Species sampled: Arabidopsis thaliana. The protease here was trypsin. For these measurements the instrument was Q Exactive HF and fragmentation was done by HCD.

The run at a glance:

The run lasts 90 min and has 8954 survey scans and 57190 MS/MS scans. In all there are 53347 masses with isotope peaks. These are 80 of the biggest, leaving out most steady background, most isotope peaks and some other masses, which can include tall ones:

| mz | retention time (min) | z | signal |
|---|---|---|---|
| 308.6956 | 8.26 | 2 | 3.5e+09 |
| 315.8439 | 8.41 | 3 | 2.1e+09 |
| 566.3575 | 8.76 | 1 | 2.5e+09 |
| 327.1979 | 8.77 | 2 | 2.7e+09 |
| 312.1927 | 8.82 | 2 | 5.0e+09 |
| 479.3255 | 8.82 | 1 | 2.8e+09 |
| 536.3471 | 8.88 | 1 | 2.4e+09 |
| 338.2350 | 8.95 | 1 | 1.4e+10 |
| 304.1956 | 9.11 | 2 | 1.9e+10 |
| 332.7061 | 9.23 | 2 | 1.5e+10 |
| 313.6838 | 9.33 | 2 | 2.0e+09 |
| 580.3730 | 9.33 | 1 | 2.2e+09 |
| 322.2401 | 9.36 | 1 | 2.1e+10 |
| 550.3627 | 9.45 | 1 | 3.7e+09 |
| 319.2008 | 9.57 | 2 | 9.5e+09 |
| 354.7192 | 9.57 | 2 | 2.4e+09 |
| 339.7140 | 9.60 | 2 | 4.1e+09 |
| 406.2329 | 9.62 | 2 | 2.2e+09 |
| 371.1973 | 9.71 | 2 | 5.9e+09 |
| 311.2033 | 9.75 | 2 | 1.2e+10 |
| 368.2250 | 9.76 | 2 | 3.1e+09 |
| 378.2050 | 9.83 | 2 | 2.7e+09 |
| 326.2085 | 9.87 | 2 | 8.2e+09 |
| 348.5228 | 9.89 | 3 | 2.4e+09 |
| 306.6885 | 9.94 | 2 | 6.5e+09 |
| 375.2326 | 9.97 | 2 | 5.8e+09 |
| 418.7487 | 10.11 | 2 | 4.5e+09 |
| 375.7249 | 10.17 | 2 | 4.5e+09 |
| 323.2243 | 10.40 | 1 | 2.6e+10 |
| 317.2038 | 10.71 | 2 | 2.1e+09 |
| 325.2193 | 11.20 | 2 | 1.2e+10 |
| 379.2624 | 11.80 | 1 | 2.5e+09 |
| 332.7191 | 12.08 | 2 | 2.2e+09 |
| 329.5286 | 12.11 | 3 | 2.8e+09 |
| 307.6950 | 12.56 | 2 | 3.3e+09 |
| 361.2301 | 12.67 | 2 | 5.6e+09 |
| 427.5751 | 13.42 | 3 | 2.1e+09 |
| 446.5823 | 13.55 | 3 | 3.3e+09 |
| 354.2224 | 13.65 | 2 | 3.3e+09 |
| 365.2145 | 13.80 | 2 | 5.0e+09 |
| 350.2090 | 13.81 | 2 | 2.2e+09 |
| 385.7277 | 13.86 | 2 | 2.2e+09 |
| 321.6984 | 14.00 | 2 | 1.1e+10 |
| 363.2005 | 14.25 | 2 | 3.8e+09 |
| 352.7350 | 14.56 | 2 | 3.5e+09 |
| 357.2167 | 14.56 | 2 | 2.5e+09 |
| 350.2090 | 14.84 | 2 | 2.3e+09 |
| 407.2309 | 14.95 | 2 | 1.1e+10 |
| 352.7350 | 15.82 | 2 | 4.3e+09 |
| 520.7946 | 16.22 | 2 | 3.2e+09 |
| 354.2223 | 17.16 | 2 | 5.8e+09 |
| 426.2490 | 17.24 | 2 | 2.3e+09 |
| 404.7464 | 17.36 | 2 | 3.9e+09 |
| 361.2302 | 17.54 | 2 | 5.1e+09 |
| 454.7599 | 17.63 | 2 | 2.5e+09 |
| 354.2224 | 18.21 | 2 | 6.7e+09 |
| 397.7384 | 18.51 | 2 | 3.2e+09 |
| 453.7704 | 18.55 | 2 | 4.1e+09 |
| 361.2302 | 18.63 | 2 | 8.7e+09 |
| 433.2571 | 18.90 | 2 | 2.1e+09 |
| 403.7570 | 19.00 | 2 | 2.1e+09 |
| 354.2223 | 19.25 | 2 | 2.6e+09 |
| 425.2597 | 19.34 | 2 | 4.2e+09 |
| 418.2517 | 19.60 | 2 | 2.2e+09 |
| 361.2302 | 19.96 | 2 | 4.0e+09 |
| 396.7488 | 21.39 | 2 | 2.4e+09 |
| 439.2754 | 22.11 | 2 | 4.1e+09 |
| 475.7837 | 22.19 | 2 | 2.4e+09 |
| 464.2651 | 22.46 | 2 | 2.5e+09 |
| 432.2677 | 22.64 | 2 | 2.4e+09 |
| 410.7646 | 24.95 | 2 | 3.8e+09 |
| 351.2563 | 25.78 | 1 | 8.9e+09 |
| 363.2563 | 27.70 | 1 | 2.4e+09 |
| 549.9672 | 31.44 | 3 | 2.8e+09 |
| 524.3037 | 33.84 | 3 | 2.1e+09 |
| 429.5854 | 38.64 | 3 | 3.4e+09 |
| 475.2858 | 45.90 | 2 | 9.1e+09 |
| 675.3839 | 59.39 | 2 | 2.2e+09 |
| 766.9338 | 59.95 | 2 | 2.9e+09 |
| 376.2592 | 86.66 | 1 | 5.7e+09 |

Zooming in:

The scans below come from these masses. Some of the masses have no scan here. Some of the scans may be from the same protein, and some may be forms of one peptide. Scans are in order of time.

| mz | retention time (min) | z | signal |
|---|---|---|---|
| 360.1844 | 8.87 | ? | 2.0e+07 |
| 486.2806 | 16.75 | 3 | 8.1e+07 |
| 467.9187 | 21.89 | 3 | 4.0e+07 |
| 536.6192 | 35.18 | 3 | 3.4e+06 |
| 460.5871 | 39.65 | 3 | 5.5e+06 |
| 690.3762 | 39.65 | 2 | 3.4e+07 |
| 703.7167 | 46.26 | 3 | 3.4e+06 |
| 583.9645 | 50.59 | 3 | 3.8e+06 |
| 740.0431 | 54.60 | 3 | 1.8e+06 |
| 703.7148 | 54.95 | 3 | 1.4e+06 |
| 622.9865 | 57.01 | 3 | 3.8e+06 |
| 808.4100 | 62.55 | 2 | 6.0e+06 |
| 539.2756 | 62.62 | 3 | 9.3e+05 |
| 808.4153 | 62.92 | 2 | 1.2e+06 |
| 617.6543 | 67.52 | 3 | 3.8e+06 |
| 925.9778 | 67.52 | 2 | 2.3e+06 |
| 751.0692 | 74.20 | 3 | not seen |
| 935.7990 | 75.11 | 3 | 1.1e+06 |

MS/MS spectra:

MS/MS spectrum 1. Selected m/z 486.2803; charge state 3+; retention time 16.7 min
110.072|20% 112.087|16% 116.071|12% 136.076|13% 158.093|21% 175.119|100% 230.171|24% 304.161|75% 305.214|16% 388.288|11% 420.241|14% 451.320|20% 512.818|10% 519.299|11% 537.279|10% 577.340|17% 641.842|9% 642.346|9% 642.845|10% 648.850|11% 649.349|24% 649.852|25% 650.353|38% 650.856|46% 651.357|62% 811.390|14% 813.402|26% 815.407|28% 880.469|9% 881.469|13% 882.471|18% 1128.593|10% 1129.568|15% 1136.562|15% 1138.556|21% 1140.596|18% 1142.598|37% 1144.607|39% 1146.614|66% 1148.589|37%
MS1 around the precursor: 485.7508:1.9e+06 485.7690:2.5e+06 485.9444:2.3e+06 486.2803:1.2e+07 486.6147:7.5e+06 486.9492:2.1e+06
Labelled peaks:
m/z 175.119: y1+
m/z 304.161: y2+
m/z 519.299: y6++
m/z 420.241: b1+
m/z 512.818: b4++
m/z 577.340: b5++
m/z 158.093: y1-NH3+
m/z 112.087: immonium R-NH3
m/z 305.214: tag ion
Peptide candidates:
1. (+304.21)-DK(+304.21)TAEER	98%

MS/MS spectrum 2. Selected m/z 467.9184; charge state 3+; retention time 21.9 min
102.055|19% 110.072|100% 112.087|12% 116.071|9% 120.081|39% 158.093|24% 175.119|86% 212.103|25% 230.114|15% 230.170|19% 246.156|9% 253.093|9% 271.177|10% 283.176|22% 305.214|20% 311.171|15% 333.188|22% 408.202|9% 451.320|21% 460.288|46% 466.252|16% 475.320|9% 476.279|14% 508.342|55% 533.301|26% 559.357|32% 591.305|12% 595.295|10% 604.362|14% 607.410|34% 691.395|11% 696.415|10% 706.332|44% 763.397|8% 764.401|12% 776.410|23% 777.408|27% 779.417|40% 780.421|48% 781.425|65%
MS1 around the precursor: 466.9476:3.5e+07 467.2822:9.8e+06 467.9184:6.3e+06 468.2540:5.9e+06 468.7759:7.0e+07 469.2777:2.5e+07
Labelled peaks:
m/z 175.119: y1+
m/z 460.288: y4+
m/z 559.357: y5+
m/z 696.415: y6+
m/z 476.279: b2+
m/z 591.305: b3+
m/z 706.332: b4+
m/z 158.093: y1-NH3+
m/z 271.177: y2-NH3+
m/z 110.072: immonium H
m/z 112.087: immonium R-NH3
m/z 305.214: tag ion
Peptide candidates:
1. (+304.21)-GNDDHVTAIR	99%

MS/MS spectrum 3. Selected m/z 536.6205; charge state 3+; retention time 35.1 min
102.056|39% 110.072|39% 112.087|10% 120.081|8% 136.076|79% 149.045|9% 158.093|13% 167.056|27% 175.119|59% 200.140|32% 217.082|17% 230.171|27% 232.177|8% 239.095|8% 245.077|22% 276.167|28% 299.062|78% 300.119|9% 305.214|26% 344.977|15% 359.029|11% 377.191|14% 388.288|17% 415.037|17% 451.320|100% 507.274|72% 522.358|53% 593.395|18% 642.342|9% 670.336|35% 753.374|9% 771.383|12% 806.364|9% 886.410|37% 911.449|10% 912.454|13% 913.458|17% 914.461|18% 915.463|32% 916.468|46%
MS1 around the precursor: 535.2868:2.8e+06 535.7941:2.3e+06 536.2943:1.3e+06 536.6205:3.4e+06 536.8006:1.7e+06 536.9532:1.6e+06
Labelled peaks:
m/z 451.320: y1+
m/z 522.358: y2+
m/z 593.395: y3+
m/z 507.274: b2+
m/z 670.336: b3+
m/z 771.383: b4+
m/z 886.410: b5+
m/z 753.374: b4-H2O+
m/z 642.342: a3+
m/z 102.056: immonium E
m/z 136.076: immonium Y
m/z 305.214: tag ion
Peptide candidates:
1. (+304.21)-SDYTDEAAK(+304.21)	99%

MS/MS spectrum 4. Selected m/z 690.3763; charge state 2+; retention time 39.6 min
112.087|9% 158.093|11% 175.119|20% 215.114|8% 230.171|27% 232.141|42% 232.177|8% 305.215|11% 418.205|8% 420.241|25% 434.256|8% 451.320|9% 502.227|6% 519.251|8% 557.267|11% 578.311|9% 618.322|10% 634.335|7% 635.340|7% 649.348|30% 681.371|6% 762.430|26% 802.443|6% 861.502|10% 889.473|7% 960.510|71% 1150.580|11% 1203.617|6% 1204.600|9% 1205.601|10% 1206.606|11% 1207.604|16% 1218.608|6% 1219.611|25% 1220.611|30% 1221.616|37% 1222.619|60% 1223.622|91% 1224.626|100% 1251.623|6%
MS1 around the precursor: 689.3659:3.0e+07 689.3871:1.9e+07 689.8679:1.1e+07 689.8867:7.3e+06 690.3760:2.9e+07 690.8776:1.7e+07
Labelled peaks:
m/z 175.119: y1+
m/z 232.141: y2+
m/z 418.205: y4+
m/z 519.251: y5+
m/z 618.322: y6+
m/z 802.443: y8+
m/z 889.473: y9+
m/z 960.510: y10+
m/z 420.241: b1+
m/z 578.311: b3+
m/z 649.348: b4+
m/z 762.430: b5+
m/z 861.502: b6+
m/z 158.093: y1-NH3+
m/z 215.114: y2-NH3+
m/z 502.227: y5-NH3+
m/z 681.371: parent-H2O++
m/z 112.087: immonium R-NH3
m/z 305.215: tag ion
Peptide candidates:
1. (+304.21)-DASAIVTGEGR	99%

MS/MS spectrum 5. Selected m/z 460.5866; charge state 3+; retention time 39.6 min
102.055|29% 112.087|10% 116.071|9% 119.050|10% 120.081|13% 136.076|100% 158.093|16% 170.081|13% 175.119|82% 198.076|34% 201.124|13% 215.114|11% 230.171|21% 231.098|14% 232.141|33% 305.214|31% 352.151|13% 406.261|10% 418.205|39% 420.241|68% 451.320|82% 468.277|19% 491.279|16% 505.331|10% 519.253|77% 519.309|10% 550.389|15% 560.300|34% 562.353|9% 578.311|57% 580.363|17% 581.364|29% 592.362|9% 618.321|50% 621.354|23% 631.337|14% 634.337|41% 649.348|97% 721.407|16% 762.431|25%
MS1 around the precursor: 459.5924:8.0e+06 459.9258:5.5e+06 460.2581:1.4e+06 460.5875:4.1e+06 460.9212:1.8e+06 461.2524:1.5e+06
The same neutral mass as scan 4, at another charge and at about the same time. Shared peaks include that scan's b3+, b4+, b5+, y1+, y2+, y4+, y5+ and y6+.
Labelled peaks:
m/z 175.119: y1+
m/z 232.141: y2+
m/z 418.205: y4+
m/z 519.253: y5+
m/z 618.321: y6+
m/z 420.241: b1+
m/z 491.279: b2+
m/z 578.311: b3+
m/z 649.348: b4+
m/z 762.431: b5+
m/z 158.093: y1-NH3+
m/z 215.114: y2-NH3+
m/z 560.300: b3-H2O+
m/z 631.337: b4-H2O+
m/z 621.354: a4+
m/z 201.124: int(VT)
m/z 102.055: immonium E
m/z 112.087: immonium R-NH3
m/z 305.214: tag ion
Peptide candidates:
1. (+304.21)-DASAIVTGEGR	99%

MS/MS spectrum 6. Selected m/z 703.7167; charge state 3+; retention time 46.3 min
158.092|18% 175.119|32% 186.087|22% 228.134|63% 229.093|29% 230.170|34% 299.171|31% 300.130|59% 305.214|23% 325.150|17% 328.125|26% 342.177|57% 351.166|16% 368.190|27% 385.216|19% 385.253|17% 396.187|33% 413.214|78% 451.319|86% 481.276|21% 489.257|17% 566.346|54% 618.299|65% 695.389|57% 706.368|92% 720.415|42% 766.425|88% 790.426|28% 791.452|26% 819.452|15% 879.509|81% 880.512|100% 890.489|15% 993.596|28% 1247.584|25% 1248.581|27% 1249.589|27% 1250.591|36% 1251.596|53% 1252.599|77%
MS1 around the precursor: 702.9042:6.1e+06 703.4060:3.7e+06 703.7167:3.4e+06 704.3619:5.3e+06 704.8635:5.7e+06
Labelled peaks:
m/z 175.119: y1+
m/z 385.253: y3+
m/z 720.415: y6+
m/z 791.452: y7+
m/z 706.368: b4+
m/z 819.452: b5+
m/z 890.489: b6+
m/z 158.092: y1-NH3+
m/z 305.214: tag ion
Peptide candidates:
1. (+304.21)-SAQDIANAELAPTHPIR selected as M+1	70%
2. (+304.21)-SAQDIAN(+0.98)AELAPTHPIR	15%

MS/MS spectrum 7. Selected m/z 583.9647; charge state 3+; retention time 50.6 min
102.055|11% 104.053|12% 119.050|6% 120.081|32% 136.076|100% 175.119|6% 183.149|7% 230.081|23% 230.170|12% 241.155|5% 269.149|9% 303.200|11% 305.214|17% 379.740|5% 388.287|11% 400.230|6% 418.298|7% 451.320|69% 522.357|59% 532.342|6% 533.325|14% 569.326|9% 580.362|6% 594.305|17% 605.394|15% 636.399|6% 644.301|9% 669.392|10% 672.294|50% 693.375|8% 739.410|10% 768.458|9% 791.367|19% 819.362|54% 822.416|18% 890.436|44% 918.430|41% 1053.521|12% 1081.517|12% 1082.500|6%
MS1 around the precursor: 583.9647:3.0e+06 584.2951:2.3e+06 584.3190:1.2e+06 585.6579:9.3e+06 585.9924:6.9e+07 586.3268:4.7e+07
Labelled peaks:
m/z 451.320: y1+
m/z 522.357: y2+
m/z 669.392: y3+
m/z 672.294: b6+
m/z 819.362: b7+
m/z 918.430: b8+
m/z 605.394: y3-CH4SO+
m/z 768.458: y4-CH4SO+
m/z 644.301: a6+
m/z 791.367: a7+
m/z 890.436: a8+
m/z 102.055: immonium E
m/z 104.053: immonium M
m/z 120.081: immonium F
m/z 136.076: immonium Y
m/z 305.214: tag ion
Peptide candidates:
1. (+42.01)-ASGREEFVYM(+15.99)AK(+304.21)	99%

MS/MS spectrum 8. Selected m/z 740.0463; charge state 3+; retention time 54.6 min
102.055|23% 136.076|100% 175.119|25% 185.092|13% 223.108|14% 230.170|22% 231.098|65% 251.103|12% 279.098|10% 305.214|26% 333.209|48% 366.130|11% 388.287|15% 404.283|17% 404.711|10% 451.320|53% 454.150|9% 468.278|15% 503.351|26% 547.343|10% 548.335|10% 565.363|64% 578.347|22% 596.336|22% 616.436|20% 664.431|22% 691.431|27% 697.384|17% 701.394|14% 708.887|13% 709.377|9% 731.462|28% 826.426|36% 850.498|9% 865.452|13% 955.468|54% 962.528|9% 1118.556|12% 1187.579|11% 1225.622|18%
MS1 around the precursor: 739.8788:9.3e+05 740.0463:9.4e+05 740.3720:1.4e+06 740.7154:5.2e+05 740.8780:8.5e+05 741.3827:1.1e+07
Labelled peaks:
m/z 451.320: y1+
m/z 565.363: y2+
m/z 664.431: y3+
m/z 850.498: y5+
m/z 468.278: b1+
m/z 596.336: b2+
m/z 697.384: b3+
m/z 826.426: b4+
m/z 955.468: b5+
m/z 548.335: y2-NH3+
m/z 223.108: int(YS-CO)
m/z 231.098: int(TE)
m/z 251.103: int(YS)
m/z 279.098: int(YD)
m/z 366.130: int(SYD)
m/z 102.055: immonium E
m/z 136.076: immonium Y
m/z 305.214: tag ion
Peptide candidates:
1. (+304.21)-YQTEEYSYDAVNK(+304.21)	99%

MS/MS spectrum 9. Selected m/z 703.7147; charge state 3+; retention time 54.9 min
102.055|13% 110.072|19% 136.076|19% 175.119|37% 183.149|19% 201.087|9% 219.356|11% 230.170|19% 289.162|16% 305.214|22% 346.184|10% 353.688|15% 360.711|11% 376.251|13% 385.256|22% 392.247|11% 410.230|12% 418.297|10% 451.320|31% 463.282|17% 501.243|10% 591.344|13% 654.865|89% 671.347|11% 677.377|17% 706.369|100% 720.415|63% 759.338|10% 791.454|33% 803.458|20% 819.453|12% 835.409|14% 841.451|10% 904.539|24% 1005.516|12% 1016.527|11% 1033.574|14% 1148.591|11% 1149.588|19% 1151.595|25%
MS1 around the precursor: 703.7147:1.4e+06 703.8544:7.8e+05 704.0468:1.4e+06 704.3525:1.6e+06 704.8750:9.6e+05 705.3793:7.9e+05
Labelled peaks:
m/z 175.119: y1+
m/z 385.256: y3+
m/z 720.415: y6+
m/z 360.711: y6++
m/z 791.454: y7+
m/z 904.539: y8+
m/z 1033.574: y9+
m/z 392.247: b1+
m/z 463.282: b2+
m/z 591.344: b3+
m/z 706.369: b4+
m/z 819.453: b5+
m/z 1005.516: b7+
m/z 201.087: int(AE)
m/z 102.055: immonium E
m/z 110.072: immonium H
m/z 305.214: tag ion
Peptide candidates:
1. (+304.21)-SAQDIAN(+0.98)AELAPTHPIR	95%

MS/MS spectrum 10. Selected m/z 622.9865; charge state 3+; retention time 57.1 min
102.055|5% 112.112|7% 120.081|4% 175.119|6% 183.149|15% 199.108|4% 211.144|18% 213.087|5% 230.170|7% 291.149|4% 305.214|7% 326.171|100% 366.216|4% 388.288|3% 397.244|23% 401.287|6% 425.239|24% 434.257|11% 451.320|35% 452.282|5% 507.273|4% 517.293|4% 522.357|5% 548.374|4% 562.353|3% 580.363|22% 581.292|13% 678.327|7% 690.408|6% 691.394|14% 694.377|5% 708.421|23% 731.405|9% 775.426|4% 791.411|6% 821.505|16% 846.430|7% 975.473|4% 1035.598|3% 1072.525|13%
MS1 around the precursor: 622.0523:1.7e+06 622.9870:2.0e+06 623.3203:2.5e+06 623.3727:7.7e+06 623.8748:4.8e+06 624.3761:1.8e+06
Labelled peaks:
m/z 175.119: y1+
m/z 401.287: y3+
m/z 731.405: y7+
m/z 846.430: y8+
m/z 975.473: y9+
m/z 1072.525: y10+
m/z 434.257: b1+
m/z 581.292: b2+
m/z 694.377: b3+
m/z 517.293: b2-CH4SO+
m/z 102.055: immonium E
m/z 305.214: tag ion
Peptide candidates:
1. (+304.21)-EM(+15.99)LTPEDGSADLIR	99%

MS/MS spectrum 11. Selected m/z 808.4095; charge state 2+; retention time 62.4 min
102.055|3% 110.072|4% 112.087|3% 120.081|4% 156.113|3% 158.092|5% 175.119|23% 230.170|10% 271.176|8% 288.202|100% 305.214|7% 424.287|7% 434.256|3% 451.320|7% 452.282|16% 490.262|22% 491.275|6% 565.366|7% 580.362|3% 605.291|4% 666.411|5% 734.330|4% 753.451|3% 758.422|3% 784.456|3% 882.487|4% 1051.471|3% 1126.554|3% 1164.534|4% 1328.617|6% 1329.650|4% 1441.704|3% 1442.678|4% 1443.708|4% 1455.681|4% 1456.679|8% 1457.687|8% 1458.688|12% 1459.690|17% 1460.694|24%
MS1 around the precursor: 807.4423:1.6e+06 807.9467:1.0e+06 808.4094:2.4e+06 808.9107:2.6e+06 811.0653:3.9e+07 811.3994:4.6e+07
Labelled peaks:
m/z 175.119: y1+
m/z 288.202: y2+
m/z 490.262: y4+
m/z 605.291: y5+
m/z 734.330: y6+
m/z 1164.534: y10+
m/z 452.282: b1+
m/z 565.366: b2+
m/z 666.411: b3+
m/z 753.451: b4+
m/z 882.487: b5+
m/z 1126.554: b7+
m/z 1328.617: b9+
m/z 1441.704: b10+
m/z 158.092: y1-NH3+
m/z 271.176: y2-NH3+
m/z 424.287: a1+
m/z 102.055: immonium E
m/z 112.087: immonium R-NH3
m/z 120.081: immonium F
m/z 305.214: tag ion
Peptide candidates:
1. (+304.21)-FLTSEEDSDLR	99%

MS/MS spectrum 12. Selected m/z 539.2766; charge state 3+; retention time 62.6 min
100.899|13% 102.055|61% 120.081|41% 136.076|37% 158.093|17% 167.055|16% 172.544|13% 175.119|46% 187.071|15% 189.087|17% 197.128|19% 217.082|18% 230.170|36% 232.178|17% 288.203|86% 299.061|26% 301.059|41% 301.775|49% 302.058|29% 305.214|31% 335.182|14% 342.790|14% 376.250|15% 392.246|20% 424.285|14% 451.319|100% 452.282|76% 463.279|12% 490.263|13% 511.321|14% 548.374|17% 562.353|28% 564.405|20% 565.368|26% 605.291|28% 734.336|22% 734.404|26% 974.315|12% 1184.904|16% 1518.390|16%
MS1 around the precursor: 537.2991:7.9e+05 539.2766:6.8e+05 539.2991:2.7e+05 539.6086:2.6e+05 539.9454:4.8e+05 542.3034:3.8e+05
The same neutral mass as scan 11, at another charge and at about the same time. The peaks in common include scan 11's b1+, b2+, y1+, y2+, y4+, y5+ and y6+.
Labelled peaks:
m/z 175.119: y1+
m/z 288.203: y2+
m/z 490.263: y4+
m/z 605.291: y5+
m/z 734.336: y6+
m/z 452.282: b1+
m/z 565.368: b2+
m/z 158.093: y1-NH3+
m/z 424.285: a1+
m/z 102.055: immonium E
m/z 120.081: immonium F
m/z 305.214: tag ion
Peptide candidates:
1. (+304.21)-FLTSEEDSDLR	99%

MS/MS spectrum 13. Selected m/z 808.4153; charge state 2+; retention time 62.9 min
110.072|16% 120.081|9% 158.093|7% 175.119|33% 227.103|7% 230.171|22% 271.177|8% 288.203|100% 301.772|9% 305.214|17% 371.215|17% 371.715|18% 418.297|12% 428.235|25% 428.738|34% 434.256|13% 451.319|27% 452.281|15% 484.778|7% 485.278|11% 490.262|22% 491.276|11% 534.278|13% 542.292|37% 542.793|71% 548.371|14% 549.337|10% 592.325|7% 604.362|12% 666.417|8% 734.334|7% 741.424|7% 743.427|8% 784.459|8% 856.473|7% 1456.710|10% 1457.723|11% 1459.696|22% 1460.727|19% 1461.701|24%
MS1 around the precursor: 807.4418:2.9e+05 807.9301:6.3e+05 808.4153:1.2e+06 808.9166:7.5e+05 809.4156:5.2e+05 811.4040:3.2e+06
The same neutral mass as scan 12, in a different charge state and at about the same time. Recurring here: scan 12's b1+, y1+, y2+, y4+ and y6+.
Labelled peaks:
m/z 175.119: y1+
m/z 288.203: y2+
m/z 490.262: y4+
m/z 734.334: y6+
m/z 452.281: b1+
m/z 666.417: b3+
m/z 158.093: y1-NH3+
m/z 271.177: y2-NH3+
m/z 120.081: immonium F
m/z 305.214: tag ion
Peptide candidates:
1. (+304.21)-FLTSEEDSDLR	90%

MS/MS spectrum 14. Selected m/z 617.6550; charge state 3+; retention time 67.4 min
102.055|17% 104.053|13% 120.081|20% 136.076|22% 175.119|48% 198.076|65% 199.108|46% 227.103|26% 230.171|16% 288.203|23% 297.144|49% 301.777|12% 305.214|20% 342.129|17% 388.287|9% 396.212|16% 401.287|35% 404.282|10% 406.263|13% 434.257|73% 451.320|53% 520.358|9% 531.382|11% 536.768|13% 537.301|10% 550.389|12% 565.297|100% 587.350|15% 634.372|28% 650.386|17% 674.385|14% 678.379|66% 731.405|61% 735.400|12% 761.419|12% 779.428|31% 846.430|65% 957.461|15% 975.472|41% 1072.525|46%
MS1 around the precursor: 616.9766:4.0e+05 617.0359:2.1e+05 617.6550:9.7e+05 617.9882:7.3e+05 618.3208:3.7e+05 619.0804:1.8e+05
Compared with scan 10, this peptide measures about 15.99 Da lighter. Recurring here: scan 10's b1+, y1+, y3+, y7+, y8+, y9+ and y10+. Moved by the same mass: that scan's b2+ to 565.297, b3+ to 678.379.
Labelled peaks:
m/z 175.119: y1+
m/z 288.203: y2+
m/z 401.287: y3+
m/z 587.350: y5+
m/z 674.385: y6+
m/z 731.405: y7+
m/z 846.430: y8+
m/z 975.472: y9+
m/z 1072.525: y10+
m/z 536.768: y10++
m/z 434.257: b1+
m/z 565.297: b2+
m/z 678.379: b3+
m/z 779.428: b4+
m/z 957.461: y9-H2O+
m/z 761.419: b4-H2O+
m/z 406.263: a1+
m/z 537.301: a2+
m/z 650.386: a3+
m/z 199.108: int(TP)
m/z 227.103: int(PE)
m/z 342.129: int(PED)
m/z 102.055: immonium E
m/z 104.053: immonium M
m/z 305.214: tag ion
Peptide candidates:
1. (+304.21)-EMLTPEDGSADLIR	99%

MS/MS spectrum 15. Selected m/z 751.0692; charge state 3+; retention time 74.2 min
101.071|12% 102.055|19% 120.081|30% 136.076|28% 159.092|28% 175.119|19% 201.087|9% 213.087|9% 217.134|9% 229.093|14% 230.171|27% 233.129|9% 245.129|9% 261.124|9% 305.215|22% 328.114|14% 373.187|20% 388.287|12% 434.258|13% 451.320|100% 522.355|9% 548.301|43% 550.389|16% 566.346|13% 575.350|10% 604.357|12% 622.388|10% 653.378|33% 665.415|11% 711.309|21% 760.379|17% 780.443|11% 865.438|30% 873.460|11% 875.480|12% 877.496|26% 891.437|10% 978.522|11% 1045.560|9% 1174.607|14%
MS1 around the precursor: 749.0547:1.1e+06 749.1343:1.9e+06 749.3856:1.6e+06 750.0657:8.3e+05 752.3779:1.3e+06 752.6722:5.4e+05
Labelled peaks:
m/z 175.119: y1+
m/z 575.350: y5+
m/z 1045.560: y9+
m/z 1174.607: y10+
m/z 434.258: b1+
m/z 548.301: b2+
m/z 865.438: b5+
m/z 978.522: b6+
m/z 102.055: immonium E
m/z 136.076: immonium Y
m/z 305.215: tag ion
Peptide candidates:
1. (+304.21)-ENPYGLVENNELTVVTR	99%

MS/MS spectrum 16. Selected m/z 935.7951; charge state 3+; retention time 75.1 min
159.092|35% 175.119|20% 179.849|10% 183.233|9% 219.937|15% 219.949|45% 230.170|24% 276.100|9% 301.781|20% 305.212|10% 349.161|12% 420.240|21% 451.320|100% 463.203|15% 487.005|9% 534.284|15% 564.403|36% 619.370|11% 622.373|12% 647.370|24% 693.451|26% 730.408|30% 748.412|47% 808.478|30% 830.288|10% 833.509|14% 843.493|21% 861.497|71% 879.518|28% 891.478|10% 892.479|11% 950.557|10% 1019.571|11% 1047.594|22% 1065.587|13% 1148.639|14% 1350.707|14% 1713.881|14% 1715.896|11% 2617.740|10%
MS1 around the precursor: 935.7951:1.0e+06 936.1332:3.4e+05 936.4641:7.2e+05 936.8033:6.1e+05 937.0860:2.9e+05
Labelled peaks:
m/z 451.320: y1+
m/z 564.403: y2+
m/z 693.451: y3+
m/z 808.478: y4+
m/z 879.518: y5+
m/z 950.557: y6+
m/z 1065.587: y7+
m/z 420.240: b1+
m/z 534.284: b2+
m/z 647.370: b3+
m/z 748.412: b4+
m/z 861.497: b5+
m/z 1047.594: b6+
m/z 1148.639: b7+
m/z 1350.707: b9+
m/z 730.408: b4-H2O+
m/z 843.493: b5-H2O+
m/z 619.370: a3+
m/z 833.509: a5+
m/z 159.092: immonium W
Peptide candidates:
1. (+304.21)-DNLTLWTSDM(+15.99)QDDAADEIK(+304.21)	99%

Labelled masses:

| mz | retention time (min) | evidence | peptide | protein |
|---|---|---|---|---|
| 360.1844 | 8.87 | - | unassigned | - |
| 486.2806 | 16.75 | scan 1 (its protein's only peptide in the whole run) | (+304.21)-DK(+304.21)TAEER | Emb2734 (A0A178UQ41) (rests on one peptide) |
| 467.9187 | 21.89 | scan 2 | (+304.21)-GNDDHVTAIR | GRF2 |
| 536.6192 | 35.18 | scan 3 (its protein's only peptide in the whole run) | (+304.21)-SDYTDEAAK(+304.21) | TYRAAT1 (rests on one peptide) |
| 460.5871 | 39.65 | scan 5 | (+304.21)-DASAIVTGEGR | ADNT1 |
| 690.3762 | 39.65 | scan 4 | (+304.21)-DASAIVTGEGR | ADNT1 |
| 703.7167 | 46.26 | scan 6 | (+304.21)-SAQDIANAELAPTHPIR selected as M+1 (uncertain) | GRF2 |
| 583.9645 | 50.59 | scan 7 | (+42.01)-ASGREEFVYM(+15.99)AK(+304.21) | GRF2 |
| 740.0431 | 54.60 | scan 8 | (+304.21)-YQTEEYSYDAVNK(+304.21) | INVE |
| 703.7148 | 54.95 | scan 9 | (+304.21)-SAQDIAN(+0.98)AELAPTHPIR | GRF2 |
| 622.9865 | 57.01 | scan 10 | (+304.21)-EM(+15.99)LTPEDGSADLIR | INVE |
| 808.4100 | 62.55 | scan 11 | (+304.21)-FLTSEEDSDLR | INVE |
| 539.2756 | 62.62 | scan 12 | (+304.21)-FLTSEEDSDLR | INVE |
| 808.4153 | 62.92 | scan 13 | (+304.21)-FLTSEEDSDLR | INVE |
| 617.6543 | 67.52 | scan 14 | (+304.21)-EMLTPEDGSADLIR | INVE |
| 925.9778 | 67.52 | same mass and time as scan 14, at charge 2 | (+304.21)-EMLTPEDGSADLIR | INVE |
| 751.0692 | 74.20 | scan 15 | (+304.21)-ENPYGLVENNELTVVTR | ADNT1 |
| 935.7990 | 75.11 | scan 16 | (+304.21)-DNLTLWTSDM(+15.99)QDDAADEIK(+304.21) | GRF2 |

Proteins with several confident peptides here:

- Scans 2, 6, 7, 9 and 16: 4 peptides of 14-3-3-like protein GF14 omega (GRF2, Q01525). These scans cover residues 2-13, 77-86, 157-173 and 229-247 of its 259 residues.
- Scans 4, 5 and 15: 2 peptides of Mitochondrial adenine nucleotide transporter ADNT1 (ADNT1, O04619). These scans cover residues 231-247 and 279-289 of its 352 residues.
- Scans 8, 10, 11, 12, 13 and 14: 3 peptides of Alkaline/neutral invertase E, chloroplastic (INVE, Q9FK88). These scans cover residues 340-353, 383-395 and 581-591 of its 617 residues.